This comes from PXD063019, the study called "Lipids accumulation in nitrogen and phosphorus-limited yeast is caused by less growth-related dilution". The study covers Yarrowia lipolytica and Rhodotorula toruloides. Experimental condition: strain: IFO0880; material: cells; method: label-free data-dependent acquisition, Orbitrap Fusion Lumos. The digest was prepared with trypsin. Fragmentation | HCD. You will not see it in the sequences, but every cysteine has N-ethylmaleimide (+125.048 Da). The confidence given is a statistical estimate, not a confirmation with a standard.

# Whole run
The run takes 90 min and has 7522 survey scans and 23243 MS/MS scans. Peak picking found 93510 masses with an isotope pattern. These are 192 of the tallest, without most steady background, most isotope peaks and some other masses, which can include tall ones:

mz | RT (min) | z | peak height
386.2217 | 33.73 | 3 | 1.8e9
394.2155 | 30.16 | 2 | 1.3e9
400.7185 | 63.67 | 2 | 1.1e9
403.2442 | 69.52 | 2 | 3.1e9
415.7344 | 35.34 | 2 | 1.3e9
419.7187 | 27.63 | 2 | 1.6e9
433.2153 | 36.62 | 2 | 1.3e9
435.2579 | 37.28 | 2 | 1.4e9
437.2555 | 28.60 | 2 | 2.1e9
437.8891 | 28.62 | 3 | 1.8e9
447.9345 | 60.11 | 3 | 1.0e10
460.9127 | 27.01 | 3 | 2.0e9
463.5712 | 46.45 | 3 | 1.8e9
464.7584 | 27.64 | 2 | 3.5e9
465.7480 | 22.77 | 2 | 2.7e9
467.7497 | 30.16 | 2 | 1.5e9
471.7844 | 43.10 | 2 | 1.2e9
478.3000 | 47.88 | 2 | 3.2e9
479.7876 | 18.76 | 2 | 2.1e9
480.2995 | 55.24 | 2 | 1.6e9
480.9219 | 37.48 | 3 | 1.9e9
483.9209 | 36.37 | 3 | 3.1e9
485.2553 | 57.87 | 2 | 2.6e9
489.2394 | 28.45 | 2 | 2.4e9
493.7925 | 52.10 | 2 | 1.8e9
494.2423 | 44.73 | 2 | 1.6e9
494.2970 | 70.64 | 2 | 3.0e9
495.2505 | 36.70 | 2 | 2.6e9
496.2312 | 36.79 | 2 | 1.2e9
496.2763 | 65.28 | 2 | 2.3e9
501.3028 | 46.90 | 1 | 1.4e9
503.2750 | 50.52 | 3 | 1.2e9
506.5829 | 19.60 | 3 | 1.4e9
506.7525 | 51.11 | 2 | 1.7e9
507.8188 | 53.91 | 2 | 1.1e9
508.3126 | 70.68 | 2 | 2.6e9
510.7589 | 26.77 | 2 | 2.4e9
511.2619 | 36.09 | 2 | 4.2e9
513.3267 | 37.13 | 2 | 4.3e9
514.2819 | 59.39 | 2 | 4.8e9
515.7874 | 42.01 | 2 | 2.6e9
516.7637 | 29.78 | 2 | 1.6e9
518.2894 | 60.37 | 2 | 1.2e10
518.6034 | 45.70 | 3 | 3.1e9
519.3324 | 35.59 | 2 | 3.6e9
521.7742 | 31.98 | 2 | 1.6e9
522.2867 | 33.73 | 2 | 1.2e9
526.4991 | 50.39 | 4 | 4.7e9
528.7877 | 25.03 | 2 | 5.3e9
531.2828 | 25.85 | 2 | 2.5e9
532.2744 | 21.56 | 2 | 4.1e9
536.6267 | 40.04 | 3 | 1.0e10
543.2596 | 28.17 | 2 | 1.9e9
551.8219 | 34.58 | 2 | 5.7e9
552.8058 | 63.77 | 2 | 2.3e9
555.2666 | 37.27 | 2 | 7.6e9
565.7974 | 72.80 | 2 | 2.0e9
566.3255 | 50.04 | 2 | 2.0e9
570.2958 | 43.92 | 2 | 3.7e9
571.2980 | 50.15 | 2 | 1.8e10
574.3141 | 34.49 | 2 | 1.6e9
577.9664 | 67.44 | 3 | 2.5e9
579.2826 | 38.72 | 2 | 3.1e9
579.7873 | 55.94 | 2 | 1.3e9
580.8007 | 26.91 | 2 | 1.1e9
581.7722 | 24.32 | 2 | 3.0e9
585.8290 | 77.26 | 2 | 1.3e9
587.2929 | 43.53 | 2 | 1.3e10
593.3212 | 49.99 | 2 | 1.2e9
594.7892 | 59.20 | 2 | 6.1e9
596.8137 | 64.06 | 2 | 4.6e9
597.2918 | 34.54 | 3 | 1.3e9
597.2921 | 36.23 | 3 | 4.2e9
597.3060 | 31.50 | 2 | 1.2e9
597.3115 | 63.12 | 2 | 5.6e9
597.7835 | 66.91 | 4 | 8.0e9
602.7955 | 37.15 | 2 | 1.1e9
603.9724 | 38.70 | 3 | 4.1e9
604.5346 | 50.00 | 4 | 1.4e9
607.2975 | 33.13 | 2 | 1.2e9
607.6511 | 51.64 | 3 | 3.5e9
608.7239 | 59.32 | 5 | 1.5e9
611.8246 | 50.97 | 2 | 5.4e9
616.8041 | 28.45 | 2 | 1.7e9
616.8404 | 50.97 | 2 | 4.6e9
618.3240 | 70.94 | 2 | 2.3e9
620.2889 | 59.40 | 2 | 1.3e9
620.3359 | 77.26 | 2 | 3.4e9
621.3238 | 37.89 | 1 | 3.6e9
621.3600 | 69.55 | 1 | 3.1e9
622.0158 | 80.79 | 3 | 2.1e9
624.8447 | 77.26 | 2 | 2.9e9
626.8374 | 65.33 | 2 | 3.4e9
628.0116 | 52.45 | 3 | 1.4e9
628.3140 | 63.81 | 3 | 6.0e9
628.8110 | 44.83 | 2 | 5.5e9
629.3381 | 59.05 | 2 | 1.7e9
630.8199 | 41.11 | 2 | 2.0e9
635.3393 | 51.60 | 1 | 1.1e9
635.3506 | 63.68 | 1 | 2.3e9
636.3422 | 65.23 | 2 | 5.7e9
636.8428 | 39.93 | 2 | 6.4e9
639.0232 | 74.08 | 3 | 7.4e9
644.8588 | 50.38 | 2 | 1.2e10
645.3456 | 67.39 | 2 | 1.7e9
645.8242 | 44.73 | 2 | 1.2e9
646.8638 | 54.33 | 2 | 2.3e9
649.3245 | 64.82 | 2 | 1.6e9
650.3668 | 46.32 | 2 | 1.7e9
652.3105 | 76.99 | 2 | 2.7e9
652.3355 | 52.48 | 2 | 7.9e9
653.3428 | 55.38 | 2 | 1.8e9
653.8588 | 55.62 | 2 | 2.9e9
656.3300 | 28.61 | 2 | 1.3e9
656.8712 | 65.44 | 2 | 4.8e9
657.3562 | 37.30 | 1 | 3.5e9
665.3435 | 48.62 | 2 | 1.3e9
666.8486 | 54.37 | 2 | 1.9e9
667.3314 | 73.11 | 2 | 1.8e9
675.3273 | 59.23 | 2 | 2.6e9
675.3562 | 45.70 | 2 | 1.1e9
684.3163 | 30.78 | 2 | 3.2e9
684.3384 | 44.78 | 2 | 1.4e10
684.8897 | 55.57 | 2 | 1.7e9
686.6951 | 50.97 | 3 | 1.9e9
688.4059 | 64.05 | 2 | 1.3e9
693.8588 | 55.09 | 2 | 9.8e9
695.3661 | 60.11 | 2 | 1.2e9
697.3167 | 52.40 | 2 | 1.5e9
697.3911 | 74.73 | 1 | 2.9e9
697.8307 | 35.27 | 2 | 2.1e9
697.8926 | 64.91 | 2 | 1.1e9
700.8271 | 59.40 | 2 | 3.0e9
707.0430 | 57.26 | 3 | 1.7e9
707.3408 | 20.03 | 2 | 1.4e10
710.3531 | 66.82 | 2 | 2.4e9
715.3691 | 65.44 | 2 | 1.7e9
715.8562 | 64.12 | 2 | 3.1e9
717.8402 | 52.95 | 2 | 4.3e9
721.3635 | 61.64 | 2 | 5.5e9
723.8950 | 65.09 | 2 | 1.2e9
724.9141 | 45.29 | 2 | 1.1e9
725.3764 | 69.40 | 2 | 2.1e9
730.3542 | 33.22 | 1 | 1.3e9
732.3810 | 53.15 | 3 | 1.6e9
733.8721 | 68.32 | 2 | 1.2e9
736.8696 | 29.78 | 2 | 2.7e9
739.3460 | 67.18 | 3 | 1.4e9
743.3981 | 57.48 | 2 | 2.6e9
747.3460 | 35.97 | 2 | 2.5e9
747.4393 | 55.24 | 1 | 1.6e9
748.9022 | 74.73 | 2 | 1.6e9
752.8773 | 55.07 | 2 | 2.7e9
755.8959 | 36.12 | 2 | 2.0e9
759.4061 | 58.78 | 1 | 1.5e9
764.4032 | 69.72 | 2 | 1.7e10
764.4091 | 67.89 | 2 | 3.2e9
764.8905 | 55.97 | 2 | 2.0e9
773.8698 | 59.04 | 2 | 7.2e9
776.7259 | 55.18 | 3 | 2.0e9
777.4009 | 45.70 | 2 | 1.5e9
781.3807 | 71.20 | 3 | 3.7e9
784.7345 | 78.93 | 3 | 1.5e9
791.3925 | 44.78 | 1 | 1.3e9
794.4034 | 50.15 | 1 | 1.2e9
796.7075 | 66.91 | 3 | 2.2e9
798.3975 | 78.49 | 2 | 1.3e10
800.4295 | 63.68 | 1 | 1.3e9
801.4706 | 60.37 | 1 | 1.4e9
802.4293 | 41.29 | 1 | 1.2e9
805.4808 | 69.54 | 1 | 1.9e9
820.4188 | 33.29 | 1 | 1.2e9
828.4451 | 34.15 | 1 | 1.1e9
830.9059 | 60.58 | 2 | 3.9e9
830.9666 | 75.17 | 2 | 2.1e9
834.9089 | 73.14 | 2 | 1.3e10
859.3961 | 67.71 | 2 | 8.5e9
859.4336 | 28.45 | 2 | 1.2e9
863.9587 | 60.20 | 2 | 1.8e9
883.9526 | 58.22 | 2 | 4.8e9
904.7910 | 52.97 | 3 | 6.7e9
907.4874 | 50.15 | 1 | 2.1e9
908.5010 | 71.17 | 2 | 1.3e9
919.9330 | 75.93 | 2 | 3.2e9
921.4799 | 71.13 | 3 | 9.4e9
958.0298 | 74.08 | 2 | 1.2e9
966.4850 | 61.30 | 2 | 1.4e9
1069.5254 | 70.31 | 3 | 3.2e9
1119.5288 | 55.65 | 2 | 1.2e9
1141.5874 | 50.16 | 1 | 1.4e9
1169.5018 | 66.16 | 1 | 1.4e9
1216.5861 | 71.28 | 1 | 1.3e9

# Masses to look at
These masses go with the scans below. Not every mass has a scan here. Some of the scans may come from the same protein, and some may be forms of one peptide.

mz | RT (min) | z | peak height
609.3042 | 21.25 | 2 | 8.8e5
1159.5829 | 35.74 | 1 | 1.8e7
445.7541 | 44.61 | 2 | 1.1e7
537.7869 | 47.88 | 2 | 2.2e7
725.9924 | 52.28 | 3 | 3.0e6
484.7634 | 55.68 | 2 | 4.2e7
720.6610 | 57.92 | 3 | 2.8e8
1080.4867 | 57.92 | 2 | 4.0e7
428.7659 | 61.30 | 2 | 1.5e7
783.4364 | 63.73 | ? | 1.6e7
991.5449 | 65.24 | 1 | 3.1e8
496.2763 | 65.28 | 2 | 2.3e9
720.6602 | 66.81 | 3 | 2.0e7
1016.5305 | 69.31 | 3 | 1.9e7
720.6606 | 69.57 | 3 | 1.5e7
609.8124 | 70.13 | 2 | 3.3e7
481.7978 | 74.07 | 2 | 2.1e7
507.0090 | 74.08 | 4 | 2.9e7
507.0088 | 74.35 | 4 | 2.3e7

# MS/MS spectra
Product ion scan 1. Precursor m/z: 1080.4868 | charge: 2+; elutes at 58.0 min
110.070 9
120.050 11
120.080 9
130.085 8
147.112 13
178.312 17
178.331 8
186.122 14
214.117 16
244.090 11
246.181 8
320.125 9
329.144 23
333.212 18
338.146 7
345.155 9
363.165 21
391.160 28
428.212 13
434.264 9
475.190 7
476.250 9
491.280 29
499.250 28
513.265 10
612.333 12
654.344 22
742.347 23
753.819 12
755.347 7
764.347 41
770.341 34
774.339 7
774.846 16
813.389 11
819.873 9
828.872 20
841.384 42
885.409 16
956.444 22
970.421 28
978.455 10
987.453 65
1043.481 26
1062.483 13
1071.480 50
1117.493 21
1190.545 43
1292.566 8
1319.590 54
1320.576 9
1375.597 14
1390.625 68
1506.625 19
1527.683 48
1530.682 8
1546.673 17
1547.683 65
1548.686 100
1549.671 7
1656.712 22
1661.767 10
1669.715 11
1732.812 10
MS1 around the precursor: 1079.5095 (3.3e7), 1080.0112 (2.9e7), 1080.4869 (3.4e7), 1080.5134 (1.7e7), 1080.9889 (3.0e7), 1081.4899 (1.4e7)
Best hit: ADGFIEHAEFSGNMYGTSVK - 0.99
Peak annotations: 1390.625 y13+; 987.453 y18++; 1319.590 y12+; 1071.480 precursor-H2O++; 1527.683 y14+; 1190.545 y11+; 841.384 b8+; 764.347 y14++; 770.341 b7+; 491.280 y5+; 391.160 b4+; 970.421 b9+; 1043.481 y10+; 742.347 a7+; 956.444 y9+; 654.344 y6+; 1656.712 y15+; 1117.493 b10+; 363.165 a4+; 828.872 y15++; 1506.625 b14+; 333.212 y3+; 885.409 y16++; 1375.597 b13+; 147.112 y1+; 753.819 b14++; 813.389 a8+; 244.090 b3+; 978.455 y18-H2O++; 110.070 immonium H; 120.080 immonium F; 434.264 y4+; 320.125 DGF internal; 246.181 y2+; 130.085 y1-NH3+; 338.146 EHA internal; 755.347 y14-H2O++
Another precursor seems to contribute: NVDVALPSATQNELDEEDAK [z=2] - 214.117 b2+; 329.144 b3+; 428.212 b4+; 499.250 b5+; 612.333 b6+; 1546.673 y14+

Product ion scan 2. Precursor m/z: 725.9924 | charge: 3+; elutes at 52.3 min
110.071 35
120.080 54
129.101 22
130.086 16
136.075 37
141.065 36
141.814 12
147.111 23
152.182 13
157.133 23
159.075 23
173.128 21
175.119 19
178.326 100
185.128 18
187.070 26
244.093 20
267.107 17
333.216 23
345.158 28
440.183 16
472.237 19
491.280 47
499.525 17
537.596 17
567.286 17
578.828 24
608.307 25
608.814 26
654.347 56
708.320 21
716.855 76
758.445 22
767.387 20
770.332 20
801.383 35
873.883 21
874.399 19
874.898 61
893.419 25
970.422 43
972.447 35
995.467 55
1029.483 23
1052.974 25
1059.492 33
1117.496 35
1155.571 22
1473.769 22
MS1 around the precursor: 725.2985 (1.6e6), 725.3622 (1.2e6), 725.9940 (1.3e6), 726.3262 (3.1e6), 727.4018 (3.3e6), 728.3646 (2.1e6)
Compared with scan 1, the neutral mass is about 16.00 Da heavier. Shared peaks include scan 1's b3+, b7+, b9+, b10+, y1+, y3+, y5+ and y6+. Moved by the same mass, divided by the ion's charge: that scan's y9+ to 972.447, y10+ to 1059.492, y16++ to 893.419, y18++ to 995.467.
Best hit: ADGFIEHAEFSGNM[+15.9949]YGTSVK - 0.99
Peak annotations: 654.347 y6+; 995.467 y18++; 120.080 immonium F; 491.280 y5+; 970.422 b9+; 136.075 immonium Y; 110.071 immonium H; 972.447 y9+; 801.383 y7+; 1117.496 b10+; 1059.492 y10+; 187.070 b2+; 1052.974 y19++; 893.419 y16++; 159.075 a2+; 147.111 y1+; 333.216 y3+; 129.101 y1-H2O+; 770.332 b7+; 244.093 b3+; 267.107 EH internal; 130.086 y1-NH3+

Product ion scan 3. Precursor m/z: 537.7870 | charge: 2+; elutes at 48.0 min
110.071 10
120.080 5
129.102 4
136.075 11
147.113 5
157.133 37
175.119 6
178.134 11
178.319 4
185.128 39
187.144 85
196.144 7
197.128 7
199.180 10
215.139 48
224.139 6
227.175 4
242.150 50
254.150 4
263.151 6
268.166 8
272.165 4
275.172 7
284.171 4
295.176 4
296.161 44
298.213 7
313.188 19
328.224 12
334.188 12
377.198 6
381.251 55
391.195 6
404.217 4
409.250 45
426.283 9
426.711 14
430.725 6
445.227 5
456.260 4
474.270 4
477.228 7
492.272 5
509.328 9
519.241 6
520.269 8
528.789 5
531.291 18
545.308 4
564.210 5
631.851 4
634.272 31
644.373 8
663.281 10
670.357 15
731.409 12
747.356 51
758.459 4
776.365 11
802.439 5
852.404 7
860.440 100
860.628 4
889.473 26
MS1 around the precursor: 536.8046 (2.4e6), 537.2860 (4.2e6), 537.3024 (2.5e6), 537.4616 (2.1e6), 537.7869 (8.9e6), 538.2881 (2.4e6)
Best hit: TLLLDDEAGK - 0.99
Peak annotations: 860.440 y8+; 187.144 a2+; 747.356 y7+; 215.139 b2+; 634.272 y6+; 328.224 b3+; 197.128 b2-H2O+; 275.172 y3+; 519.241 y5+; 430.725 y8++; 528.789 precursor-H2O++; 147.113 y1+; 404.217 y4+; 129.102 y1-H2O+

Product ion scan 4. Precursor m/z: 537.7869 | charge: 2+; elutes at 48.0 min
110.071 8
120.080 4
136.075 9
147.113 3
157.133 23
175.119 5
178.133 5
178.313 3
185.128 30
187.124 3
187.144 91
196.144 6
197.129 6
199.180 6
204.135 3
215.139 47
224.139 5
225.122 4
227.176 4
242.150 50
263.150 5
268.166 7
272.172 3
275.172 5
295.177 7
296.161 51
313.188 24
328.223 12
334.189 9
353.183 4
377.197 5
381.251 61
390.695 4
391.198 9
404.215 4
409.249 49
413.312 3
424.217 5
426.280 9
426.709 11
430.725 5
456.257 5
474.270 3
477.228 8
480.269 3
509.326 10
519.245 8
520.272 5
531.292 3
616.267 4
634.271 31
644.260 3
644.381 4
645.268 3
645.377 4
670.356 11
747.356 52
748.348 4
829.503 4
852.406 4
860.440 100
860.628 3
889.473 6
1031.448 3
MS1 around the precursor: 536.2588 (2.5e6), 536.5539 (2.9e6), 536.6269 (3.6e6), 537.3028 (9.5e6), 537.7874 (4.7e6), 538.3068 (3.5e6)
Same precursor as scan 3 and at about the same time. Shared peaks include scan 3's y1+, y3+, y4+, y5+, y6+, y7+, y8+ and y8++.
Best hit: TLLLDDEAGK - 0.99
Peak annotations: 860.440 y8+; 187.144 a2+; 747.356 y7+; 215.139 b2+; 634.271 y6+; 328.223 b3+; 519.245 y5+; 199.180 LL-CO internal; 197.129 b2-H2O+; 275.172 y3+; 430.725 y8++; 227.176 LL internal; 404.215 y4+; 616.267 y6-H2O+; 204.135 y2+; 147.113 y1+

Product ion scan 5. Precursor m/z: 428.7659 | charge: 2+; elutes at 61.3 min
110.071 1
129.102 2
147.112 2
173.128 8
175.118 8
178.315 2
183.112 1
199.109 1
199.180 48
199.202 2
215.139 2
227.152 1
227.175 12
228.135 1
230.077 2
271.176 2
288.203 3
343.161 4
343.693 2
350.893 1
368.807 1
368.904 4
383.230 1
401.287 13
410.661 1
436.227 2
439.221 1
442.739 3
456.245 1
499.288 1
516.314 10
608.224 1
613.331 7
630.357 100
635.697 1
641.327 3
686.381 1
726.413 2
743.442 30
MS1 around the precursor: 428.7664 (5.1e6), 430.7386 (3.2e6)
Best hit: LLNDLLR - 0.95
Peak annotations: 630.357 y5+; 199.180 a2+; 743.442 y6+; 401.287 y3+; 227.175 b2+; 516.314 y4+; 175.118 y1+; 613.331 y5-NH3+; 343.161 LND internal; 288.203 y2+; 230.077 ND internal; 271.176 y2-NH3+; 726.413 y6-NH3+; 499.288 y4-NH3+; 228.135 LN internal; 456.245 b4+; 439.221 b4-NH3+

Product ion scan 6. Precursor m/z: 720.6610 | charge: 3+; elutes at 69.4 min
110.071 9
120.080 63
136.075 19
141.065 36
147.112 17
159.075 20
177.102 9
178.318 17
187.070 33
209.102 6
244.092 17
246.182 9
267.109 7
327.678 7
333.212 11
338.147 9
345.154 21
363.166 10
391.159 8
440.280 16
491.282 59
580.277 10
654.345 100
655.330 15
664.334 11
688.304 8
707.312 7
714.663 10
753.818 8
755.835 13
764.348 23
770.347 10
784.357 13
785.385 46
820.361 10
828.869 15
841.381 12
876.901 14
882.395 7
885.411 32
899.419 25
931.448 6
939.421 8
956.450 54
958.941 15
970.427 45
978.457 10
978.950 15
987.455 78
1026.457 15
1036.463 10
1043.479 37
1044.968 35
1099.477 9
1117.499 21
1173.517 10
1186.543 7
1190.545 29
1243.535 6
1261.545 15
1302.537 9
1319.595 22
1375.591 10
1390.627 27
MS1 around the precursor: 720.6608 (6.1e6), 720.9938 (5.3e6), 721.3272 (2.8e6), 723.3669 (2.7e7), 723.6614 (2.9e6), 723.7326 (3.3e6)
Same neutral mass as scan 1, in a different charge state, but 11 min later. Recurring here: scan 1's y10+, y11+, y12+, y13+, y14++, y15++, y16++ and y18++.
Best hit: ADGFIEHAEFSGNMYGTSVK - 0.99
Peak annotations: 654.345 y6+; 987.455 y18++; 120.080 immonium F; 491.282 y5+; 956.450 y9+; 785.385 y7+; 970.427 b9+; 1043.479 y10+; 1044.968 y19++; 187.070 b2+; 885.411 y16++; 1190.545 y11+; 1390.627 y13+; 899.419 y8+; 764.348 y14++; 1319.595 y12+; 1117.499 b10+; 159.075 a2+; 136.075 immonium Y; 244.092 b3+; 147.112 y1+; 1026.457 y10-NH3+; 1261.545 b12+; 978.950 y18-NH3++; 828.869 y15++; 958.941 y17++; 876.901 y16-NH3++; 755.835 y14-NH3++; 841.381 b8+; 333.212 y3+; 1375.591 b13+; 770.347 b7+; 1173.517 y11-NH3+; 363.166 a4+; 1036.463 y19-NH3++; 820.361 y15-NH3++; 714.663 precursor-H2O+++; 978.457 y18-H2O++; 110.071 immonium H; 338.147 EHA internal; 1099.477 b10-H2O+; 246.182 y2+; 391.159 b4+; 688.304 b13++; 753.818 b14++; 939.421 y9-NH3+; 267.109 EH internal; 327.678 y6++; 882.395 y8-NH3+; 209.102 HA internal; 1243.535 b12-H2O+

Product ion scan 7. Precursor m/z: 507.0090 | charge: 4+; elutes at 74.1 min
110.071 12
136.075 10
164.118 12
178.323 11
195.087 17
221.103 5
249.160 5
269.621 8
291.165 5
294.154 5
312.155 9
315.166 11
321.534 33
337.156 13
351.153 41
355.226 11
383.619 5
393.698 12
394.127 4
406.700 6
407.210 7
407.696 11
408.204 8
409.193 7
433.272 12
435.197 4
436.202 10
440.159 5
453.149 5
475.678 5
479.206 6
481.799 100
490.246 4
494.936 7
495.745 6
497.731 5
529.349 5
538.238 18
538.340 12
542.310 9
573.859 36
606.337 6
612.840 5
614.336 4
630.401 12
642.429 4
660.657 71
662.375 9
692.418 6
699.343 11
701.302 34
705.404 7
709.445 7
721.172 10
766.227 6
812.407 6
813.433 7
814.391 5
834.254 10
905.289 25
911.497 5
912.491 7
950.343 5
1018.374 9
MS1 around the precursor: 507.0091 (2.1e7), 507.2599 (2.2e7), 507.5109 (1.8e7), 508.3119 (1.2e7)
Best hit: CGDCHIALPGVPALRPR - 0.90
Peak annotations: 481.799 y9++; 573.859 y11++; 321.534 y9+++; 538.340 y10++; 110.071 immonium H; 630.401 y12++; 433.272 y8++; 355.226 y6++; 542.310 y14+++; 709.445 y6+; 479.206 CHI internal; 766.227 b5+; 692.418 y6-NH3+; 475.678 b7++; 440.159 b6++; 950.343 b7+; 383.619 b5++

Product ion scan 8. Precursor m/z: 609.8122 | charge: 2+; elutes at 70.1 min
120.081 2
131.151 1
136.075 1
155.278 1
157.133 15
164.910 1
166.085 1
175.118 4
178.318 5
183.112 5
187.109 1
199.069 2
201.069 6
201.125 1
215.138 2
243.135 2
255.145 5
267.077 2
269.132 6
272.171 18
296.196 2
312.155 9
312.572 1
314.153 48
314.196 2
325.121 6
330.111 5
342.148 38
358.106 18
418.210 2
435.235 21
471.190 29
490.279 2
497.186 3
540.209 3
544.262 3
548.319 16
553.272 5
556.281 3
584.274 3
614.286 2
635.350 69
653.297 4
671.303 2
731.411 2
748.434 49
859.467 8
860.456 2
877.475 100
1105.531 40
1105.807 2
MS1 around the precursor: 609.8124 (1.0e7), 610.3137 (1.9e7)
Best hit: LCELSLYPR - 0.99
Peak annotations: 877.475 y7+; 635.350 y5+; 748.434 y6+; 314.153 a2+; 1105.531 y8+; 342.148 b2+; 471.190 b3+; 435.235 y3+; 358.106 CE internal; 272.171 y2+; 548.319 y4+; 859.467 y7-H2O+; 330.111 CE-CO internal; 553.272 y8++; 255.145 y2-NH3+; 183.112 LS-H2O internal; 175.118 y1+; 653.297 b5-H2O+; 584.274 b4+; 556.281 a4+; 544.262 y8-H2O++; 731.411 y6-NH3+; 215.138 EL-CO internal; 243.135 EL internal; 860.456 y7-NH3+; 671.303 b5+; 418.210 y3-NH3+; 201.125 LS internal; 136.075 immonium Y

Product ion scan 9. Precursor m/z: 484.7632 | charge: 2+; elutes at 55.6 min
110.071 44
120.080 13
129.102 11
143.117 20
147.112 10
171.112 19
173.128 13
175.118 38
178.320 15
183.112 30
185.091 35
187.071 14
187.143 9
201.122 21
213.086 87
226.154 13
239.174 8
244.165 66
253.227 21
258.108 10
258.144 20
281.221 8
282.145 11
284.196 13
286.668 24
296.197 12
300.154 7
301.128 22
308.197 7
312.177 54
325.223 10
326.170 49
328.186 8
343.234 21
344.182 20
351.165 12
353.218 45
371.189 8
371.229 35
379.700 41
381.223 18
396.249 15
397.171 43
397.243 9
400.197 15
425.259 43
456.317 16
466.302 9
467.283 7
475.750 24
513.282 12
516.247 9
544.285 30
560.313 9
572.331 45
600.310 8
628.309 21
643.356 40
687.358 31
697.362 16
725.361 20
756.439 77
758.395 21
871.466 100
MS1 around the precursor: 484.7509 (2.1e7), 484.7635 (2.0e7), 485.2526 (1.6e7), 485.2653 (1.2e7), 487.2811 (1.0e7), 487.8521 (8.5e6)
Best hit: PDLVYHPK - 0.99
Peak annotations: 871.466 y7+; 213.086 b2+; 756.439 y6+; 244.165 y2+; 326.170 b3+; 110.071 immonium H; 643.356 y5+; 185.091 a2+; 544.285 y4+; 725.361 b6+; 381.223 y3+; 697.362 a6+; 400.197 VYH internal; 226.154 y2-H2O+; 513.282 LVYH internal; 129.102 y1-H2O+; 147.112 y1+; 328.186 DLV internal

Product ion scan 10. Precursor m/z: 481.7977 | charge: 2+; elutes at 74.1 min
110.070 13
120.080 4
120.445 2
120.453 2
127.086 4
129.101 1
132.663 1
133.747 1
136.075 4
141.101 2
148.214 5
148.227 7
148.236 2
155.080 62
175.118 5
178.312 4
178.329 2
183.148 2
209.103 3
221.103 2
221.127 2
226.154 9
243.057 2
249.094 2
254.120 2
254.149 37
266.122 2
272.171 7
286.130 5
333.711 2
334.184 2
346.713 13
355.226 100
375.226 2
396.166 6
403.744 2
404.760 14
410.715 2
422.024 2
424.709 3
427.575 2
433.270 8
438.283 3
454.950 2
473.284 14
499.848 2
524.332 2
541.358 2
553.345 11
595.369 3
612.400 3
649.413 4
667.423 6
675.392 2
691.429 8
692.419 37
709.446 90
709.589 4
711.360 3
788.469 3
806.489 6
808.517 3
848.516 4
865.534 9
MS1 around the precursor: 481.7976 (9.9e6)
Against scan 7, the neutral mass is about 1062.43 Da lighter. The two peak together, so the shorter may have broken off the longer in the ion source. The peaks in common include that scan's y6+, y6++ and y8++.
Best hit: PGVPALRPR - 0.99
Peak annotations: 355.226 y6++; 709.446 y6+; 155.080 b2+; 254.149 b3+; 692.419 y6-NH3+; 473.284 precursor-NH3++; 404.760 y7++; 346.713 y6-NH3++; 865.534 y8+; 226.154 a3+; 691.429 b7+; 433.270 y8++; 272.171 y2+; 175.118 y1+; 127.086 a2+; 848.516 y8-NH3+; 612.400 y5+; 595.369 y5-NH3+; 788.469 b8+; 808.517 y7+; 438.283 PALR internal; 541.358 y4+; 524.332 y4-NH3+

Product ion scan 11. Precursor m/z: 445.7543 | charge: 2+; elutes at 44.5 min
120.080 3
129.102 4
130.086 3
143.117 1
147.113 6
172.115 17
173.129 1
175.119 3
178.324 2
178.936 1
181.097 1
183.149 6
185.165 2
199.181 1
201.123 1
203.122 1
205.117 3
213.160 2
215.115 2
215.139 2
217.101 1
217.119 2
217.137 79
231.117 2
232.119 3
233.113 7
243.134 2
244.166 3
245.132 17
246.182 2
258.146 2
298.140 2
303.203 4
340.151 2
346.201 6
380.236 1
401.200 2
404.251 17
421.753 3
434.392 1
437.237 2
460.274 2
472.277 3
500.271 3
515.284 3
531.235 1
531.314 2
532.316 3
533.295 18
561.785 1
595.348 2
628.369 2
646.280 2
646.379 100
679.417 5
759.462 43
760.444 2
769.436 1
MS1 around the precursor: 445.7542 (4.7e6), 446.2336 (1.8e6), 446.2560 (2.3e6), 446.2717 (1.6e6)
Best hit: MLLETGVK - 0.99
Peak annotations: 646.379 y6+; 217.137 a2+; 759.462 y7+; 533.295 y5+; 245.132 b2+; 404.251 y4+; 147.113 y1+; 129.102 y1-H2O+; 303.203 y3+; 515.284 y5-H2O+; 130.086 y1-NH3+; 246.182 y2+; 243.134 LE internal; 437.237 precursor-NH3++; 215.139 LE-CO internal; 628.369 y6-H2O+; 258.146 y5-H2O++; 380.236 y7++

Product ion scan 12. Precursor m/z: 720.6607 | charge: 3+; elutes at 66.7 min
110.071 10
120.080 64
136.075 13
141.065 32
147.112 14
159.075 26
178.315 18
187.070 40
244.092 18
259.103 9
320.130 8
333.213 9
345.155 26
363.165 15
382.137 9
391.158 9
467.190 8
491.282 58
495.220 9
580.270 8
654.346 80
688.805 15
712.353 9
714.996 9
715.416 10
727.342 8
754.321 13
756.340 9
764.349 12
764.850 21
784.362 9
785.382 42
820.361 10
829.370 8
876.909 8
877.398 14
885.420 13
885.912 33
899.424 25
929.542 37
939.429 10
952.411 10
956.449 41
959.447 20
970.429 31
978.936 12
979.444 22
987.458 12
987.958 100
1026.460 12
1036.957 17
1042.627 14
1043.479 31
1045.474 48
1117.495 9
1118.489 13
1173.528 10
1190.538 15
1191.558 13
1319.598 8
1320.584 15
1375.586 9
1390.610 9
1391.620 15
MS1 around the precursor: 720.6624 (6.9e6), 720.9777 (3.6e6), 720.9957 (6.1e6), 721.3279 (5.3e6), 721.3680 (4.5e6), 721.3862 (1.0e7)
The same precursor as scan 6, but 3 min earlier. Recurring here: that scan's y9+, y10+, y11+, y12+, y13+, y14++, y16++ and y18++.
Best hit: ADGFIEHAEFSGNMYGTSVK - 0.99
Peak annotations: 654.346 y6+; 120.080 immonium F; 491.282 y5+; 785.382 y7+; 956.449 y9+; 187.070 b2+; 1043.479 y10+; 970.429 b9+; 159.075 a2+; 899.424 y8+; 979.444 y18-NH3++ isotope; 764.850 y14++ isotope; 244.092 b3+; 1190.538 y11+; 363.165 a4+; 147.112 y1+; 136.075 immonium Y; 1118.489 b10+ isotope; 885.420 y16++; 978.936 y18-NH3++; 764.349 y14++; 1026.460 y10-NH3+; 987.458 y18++; 110.071 immonium H; 820.361 y15-NH3++; 1173.528 y11-NH3+; 939.429 y9-NH3+; 952.411 b9-H2O+; 1117.495 b10+; 714.996 precursor-NH3+++; 391.158 b4+; 333.213 y3+; 259.103 SGN internal; 1375.586 b13+; 1390.610 y13+; 876.909 y16-NH3++; 1319.598 y12+; 467.190 EHAE internal

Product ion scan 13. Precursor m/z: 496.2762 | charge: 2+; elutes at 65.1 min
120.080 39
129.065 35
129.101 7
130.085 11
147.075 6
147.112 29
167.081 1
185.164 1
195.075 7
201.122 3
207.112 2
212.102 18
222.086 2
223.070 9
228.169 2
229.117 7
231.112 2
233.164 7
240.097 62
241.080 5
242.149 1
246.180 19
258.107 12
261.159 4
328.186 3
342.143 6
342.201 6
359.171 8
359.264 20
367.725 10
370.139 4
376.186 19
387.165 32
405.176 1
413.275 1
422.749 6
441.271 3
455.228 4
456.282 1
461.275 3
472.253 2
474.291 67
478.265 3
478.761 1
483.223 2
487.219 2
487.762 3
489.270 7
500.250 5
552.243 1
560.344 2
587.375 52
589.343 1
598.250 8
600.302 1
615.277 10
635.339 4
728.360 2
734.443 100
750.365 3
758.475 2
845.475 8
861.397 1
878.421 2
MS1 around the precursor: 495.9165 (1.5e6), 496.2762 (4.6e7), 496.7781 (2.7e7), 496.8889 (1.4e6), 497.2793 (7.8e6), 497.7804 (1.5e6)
Best hit: EQFLDLVK - 0.99
Peak annotations: 734.443 y6+; 474.291 y4+; 240.097 b2-H2O+; 587.375 y5+; 120.080 immonium F; 387.165 b3-H2O+; 147.112 y1+; 359.264 y3+; 246.180 y2+; 376.186 FLD internal; 258.107 b2+; 130.085 y1-NH3+; 615.277 b5-H2O+; 367.725 y6++; 845.475 y7-NH3+; 229.117 LD internal; 233.164 FL-CO internal; 489.270 FLDL internal; 129.101 y1-H2O+; 422.749 y7-H2O++; 342.201 LDL internal; 241.080 b2-NH3+; 500.250 b4-H2O+; 261.159 FL internal; 328.186 DLV internal; 201.122 LD-CO internal; 487.762 precursor-NH3++; 441.271 LDLV internal; 728.360 b6-H2O+; 228.169 y2-H2O+; 405.176 b3+; 456.282 y4-H2O+

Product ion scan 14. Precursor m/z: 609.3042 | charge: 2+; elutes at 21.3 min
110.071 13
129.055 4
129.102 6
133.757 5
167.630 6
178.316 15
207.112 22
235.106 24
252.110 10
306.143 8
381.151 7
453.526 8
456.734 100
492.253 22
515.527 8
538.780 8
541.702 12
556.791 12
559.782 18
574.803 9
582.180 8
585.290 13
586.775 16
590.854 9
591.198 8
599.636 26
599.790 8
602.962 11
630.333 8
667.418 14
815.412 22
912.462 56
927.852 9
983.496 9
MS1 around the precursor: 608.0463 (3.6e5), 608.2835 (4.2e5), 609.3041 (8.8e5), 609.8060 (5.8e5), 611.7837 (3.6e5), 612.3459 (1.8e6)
Best hit: SFAPGQAQQQR - 0.80
Peak annotations: 456.734 y8++; 912.462 y8+; 235.106 b2+; 492.253 y9++; 815.412 y7+; 207.112 a2+; 983.496 y9+; 306.143 b3+; 630.333 y5+

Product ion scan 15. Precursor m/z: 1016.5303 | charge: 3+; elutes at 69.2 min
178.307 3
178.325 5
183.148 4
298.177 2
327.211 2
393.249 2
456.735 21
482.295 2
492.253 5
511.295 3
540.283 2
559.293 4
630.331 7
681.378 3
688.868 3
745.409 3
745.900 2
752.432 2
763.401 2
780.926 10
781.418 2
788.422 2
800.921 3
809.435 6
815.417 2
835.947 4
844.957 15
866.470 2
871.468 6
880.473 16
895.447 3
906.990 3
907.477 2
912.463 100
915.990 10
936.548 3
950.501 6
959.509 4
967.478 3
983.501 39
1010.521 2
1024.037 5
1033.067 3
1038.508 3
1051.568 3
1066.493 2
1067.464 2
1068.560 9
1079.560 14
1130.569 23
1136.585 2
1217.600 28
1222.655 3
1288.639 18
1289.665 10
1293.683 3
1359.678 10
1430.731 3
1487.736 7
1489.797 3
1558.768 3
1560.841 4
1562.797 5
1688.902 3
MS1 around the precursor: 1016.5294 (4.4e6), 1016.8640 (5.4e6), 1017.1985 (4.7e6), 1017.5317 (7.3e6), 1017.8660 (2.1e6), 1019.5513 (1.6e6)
Best hit: GRLPSPTANNAPISLAGAAASFAPGQAQQQR - 0.99
Peak annotations: 912.463 y8+; 983.501 y9+; 1217.600 y11+; 1130.569 y10+; 456.735 y8++; 1288.639 y12+; 880.473 b19++; 844.957 b18++; 1079.560 b11+; 915.990 b20++; 1359.678 y13+; 780.926 b16++; 1068.560 b23++; 630.331 y5+; 1487.736 y15+; 950.501 b21-H2O++; 871.468 b19-H2O++; 809.435 b17++; 1024.037 b22-H2O++; 492.253 y9++; 835.947 b18-H2O++; 1560.841 b16+; 559.293 y4+; 959.509 b21++; 1051.568 a11+; 906.990 b20-H2O++; 800.921 b17-NH3++; 1688.902 b18+; 688.868 b14++; 745.409 b15++; 1489.797 b15+; 511.295 b5+; 1558.768 y16+; 1136.585 b25-H2O++; 815.417 y7+; 482.295 PISLA internal; 1010.521 precursor-H2O+++; 540.283 b11++; 298.177 LPS internal; 763.401 b8-NH3+; 327.211 b3+; 907.477 b20-NH3++

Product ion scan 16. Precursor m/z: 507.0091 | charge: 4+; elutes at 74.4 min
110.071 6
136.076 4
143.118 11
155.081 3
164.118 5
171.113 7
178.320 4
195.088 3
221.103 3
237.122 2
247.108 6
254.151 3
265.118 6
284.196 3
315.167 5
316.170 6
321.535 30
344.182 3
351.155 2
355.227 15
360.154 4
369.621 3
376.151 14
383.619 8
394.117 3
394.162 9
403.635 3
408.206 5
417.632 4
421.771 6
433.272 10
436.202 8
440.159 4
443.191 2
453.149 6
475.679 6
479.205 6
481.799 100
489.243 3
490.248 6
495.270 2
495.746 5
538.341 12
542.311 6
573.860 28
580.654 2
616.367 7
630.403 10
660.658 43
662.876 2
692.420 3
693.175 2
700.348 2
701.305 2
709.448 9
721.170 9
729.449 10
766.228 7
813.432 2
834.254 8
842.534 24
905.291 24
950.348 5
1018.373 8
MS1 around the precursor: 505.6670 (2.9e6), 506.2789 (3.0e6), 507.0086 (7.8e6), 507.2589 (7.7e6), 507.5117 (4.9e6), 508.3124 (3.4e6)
The same precursor as scan 7 and at about the same time. The peaks in common include that scan's y6++, y8++, y9++, y9+++, y10++, y11++, y12++ and y14+++.
Best hit: CGDCHIALPGVPALRPR - 0.99
Peak annotations: 481.799 y9++; 321.535 y9+++; 573.860 y11++; 355.227 y6++; 538.341 y10++; 630.403 y12++; 433.272 y8++; 709.448 y6+; 383.619 b5++; 766.228 b5+; 110.071 immonium H; 475.679 b7++; 479.205 CHI internal; 542.311 y14+++; 950.348 b7+; 440.159 b6++; 155.081 PG internal; 692.420 y6-NH3+; 254.151 PGV internal; 580.654 y15+++

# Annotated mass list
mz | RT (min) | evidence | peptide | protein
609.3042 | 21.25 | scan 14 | SFAPGQAQQQR (uncertain) | Zn(2)-C6 fungal-type domain-containing protein (A0A2T0A354), if the peptide is right
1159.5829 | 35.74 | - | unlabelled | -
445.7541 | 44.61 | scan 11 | MLLETGVK | Zn(2)-C6 fungal-type domain-containing protein (A0A2T0A354)
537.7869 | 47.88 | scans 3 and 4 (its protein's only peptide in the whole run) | TLLLDDEAGK | Salivary gland secretion 1 (A0A2S9ZXW8) (rests on one peptide)
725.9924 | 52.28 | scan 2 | ADGFIEHAEFSGNM[+15.9949]YGTSVK | Guanylate kinase (A0A0K3CQM3)
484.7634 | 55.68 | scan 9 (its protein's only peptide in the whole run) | PDLVYHPK | Structural maintenance of chromosomes protein 5 (A0A0K3CDW1) (rests on one peptide)
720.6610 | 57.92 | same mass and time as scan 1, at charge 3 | ADGFIEHAEFSGNMYGTSVK | Guanylate kinase (A0A0K3CQM3)
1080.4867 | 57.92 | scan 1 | ADGFIEHAEFSGNMYGTSVK | Guanylate kinase (A0A0K3CQM3)
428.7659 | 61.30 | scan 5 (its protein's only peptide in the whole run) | LLNDLLR | THO complex subunit 1 transcription elongation factor-domain containing protein (A0A0K3CKD5) (rests on one peptide)
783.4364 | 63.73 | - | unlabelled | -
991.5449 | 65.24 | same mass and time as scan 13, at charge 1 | EQFLDLVK | Guanylate kinase (A0A0K3CQM3)
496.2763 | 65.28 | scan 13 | EQFLDLVK | Guanylate kinase (A0A0K3CQM3)
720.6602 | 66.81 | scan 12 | ADGFIEHAEFSGNMYGTSVK | Guanylate kinase (A0A0K3CQM3)
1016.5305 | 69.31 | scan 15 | GRLPSPTANNAPISLAGAAASFAPGQAQQQR | Zn(2)-C6 fungal-type domain-containing protein (A0A2T0A354)
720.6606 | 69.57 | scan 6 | ADGFIEHAEFSGNMYGTSVK | Guanylate kinase (A0A0K3CQM3)
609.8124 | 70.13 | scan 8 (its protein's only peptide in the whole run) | LCELSLYPR | BY PROTMAP: gi|342320789|gb|EGU12728.1| Proteophosphoglycan 5 [Rhodotorula glutinis ATCC 204091] (A0A0K3CP06) (rests on one peptide)
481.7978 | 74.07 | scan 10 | PGVPALRPR | 60S ribosomal protein l34 (A0A061AUV7)
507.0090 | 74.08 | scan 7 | CGDCHIALPGVPALRPR | 60S ribosomal protein l34 (A0A061AUV7)
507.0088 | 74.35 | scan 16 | CGDCHIALPGVPALRPR | 60S ribosomal protein l34 (A0A061AUV7)

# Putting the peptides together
- Scans 1, 2, 6, 12 and 13: 2 peptides of Guanylate kinase (FGENESH: predicted gene_16.160, A0A0K3CQM3). These scans cover residues 63-90 of its 207 residues.
- Scans 7, 10 and 16: 2 peptides of 60S ribosomal protein l34 (FGENESH: predicted gene_1.465, A0A061AUV7). These scans cover residues 44-60 of its 115 residues.
- Scans 11 and 15: 2 peptides of Zn(2)-C6 fungal-type domain-containing protein (AAT19DRAFT_16354, A0A2T0A354). These scans cover residues 783-821 of its 945 residues. Scan 14 may belong here too.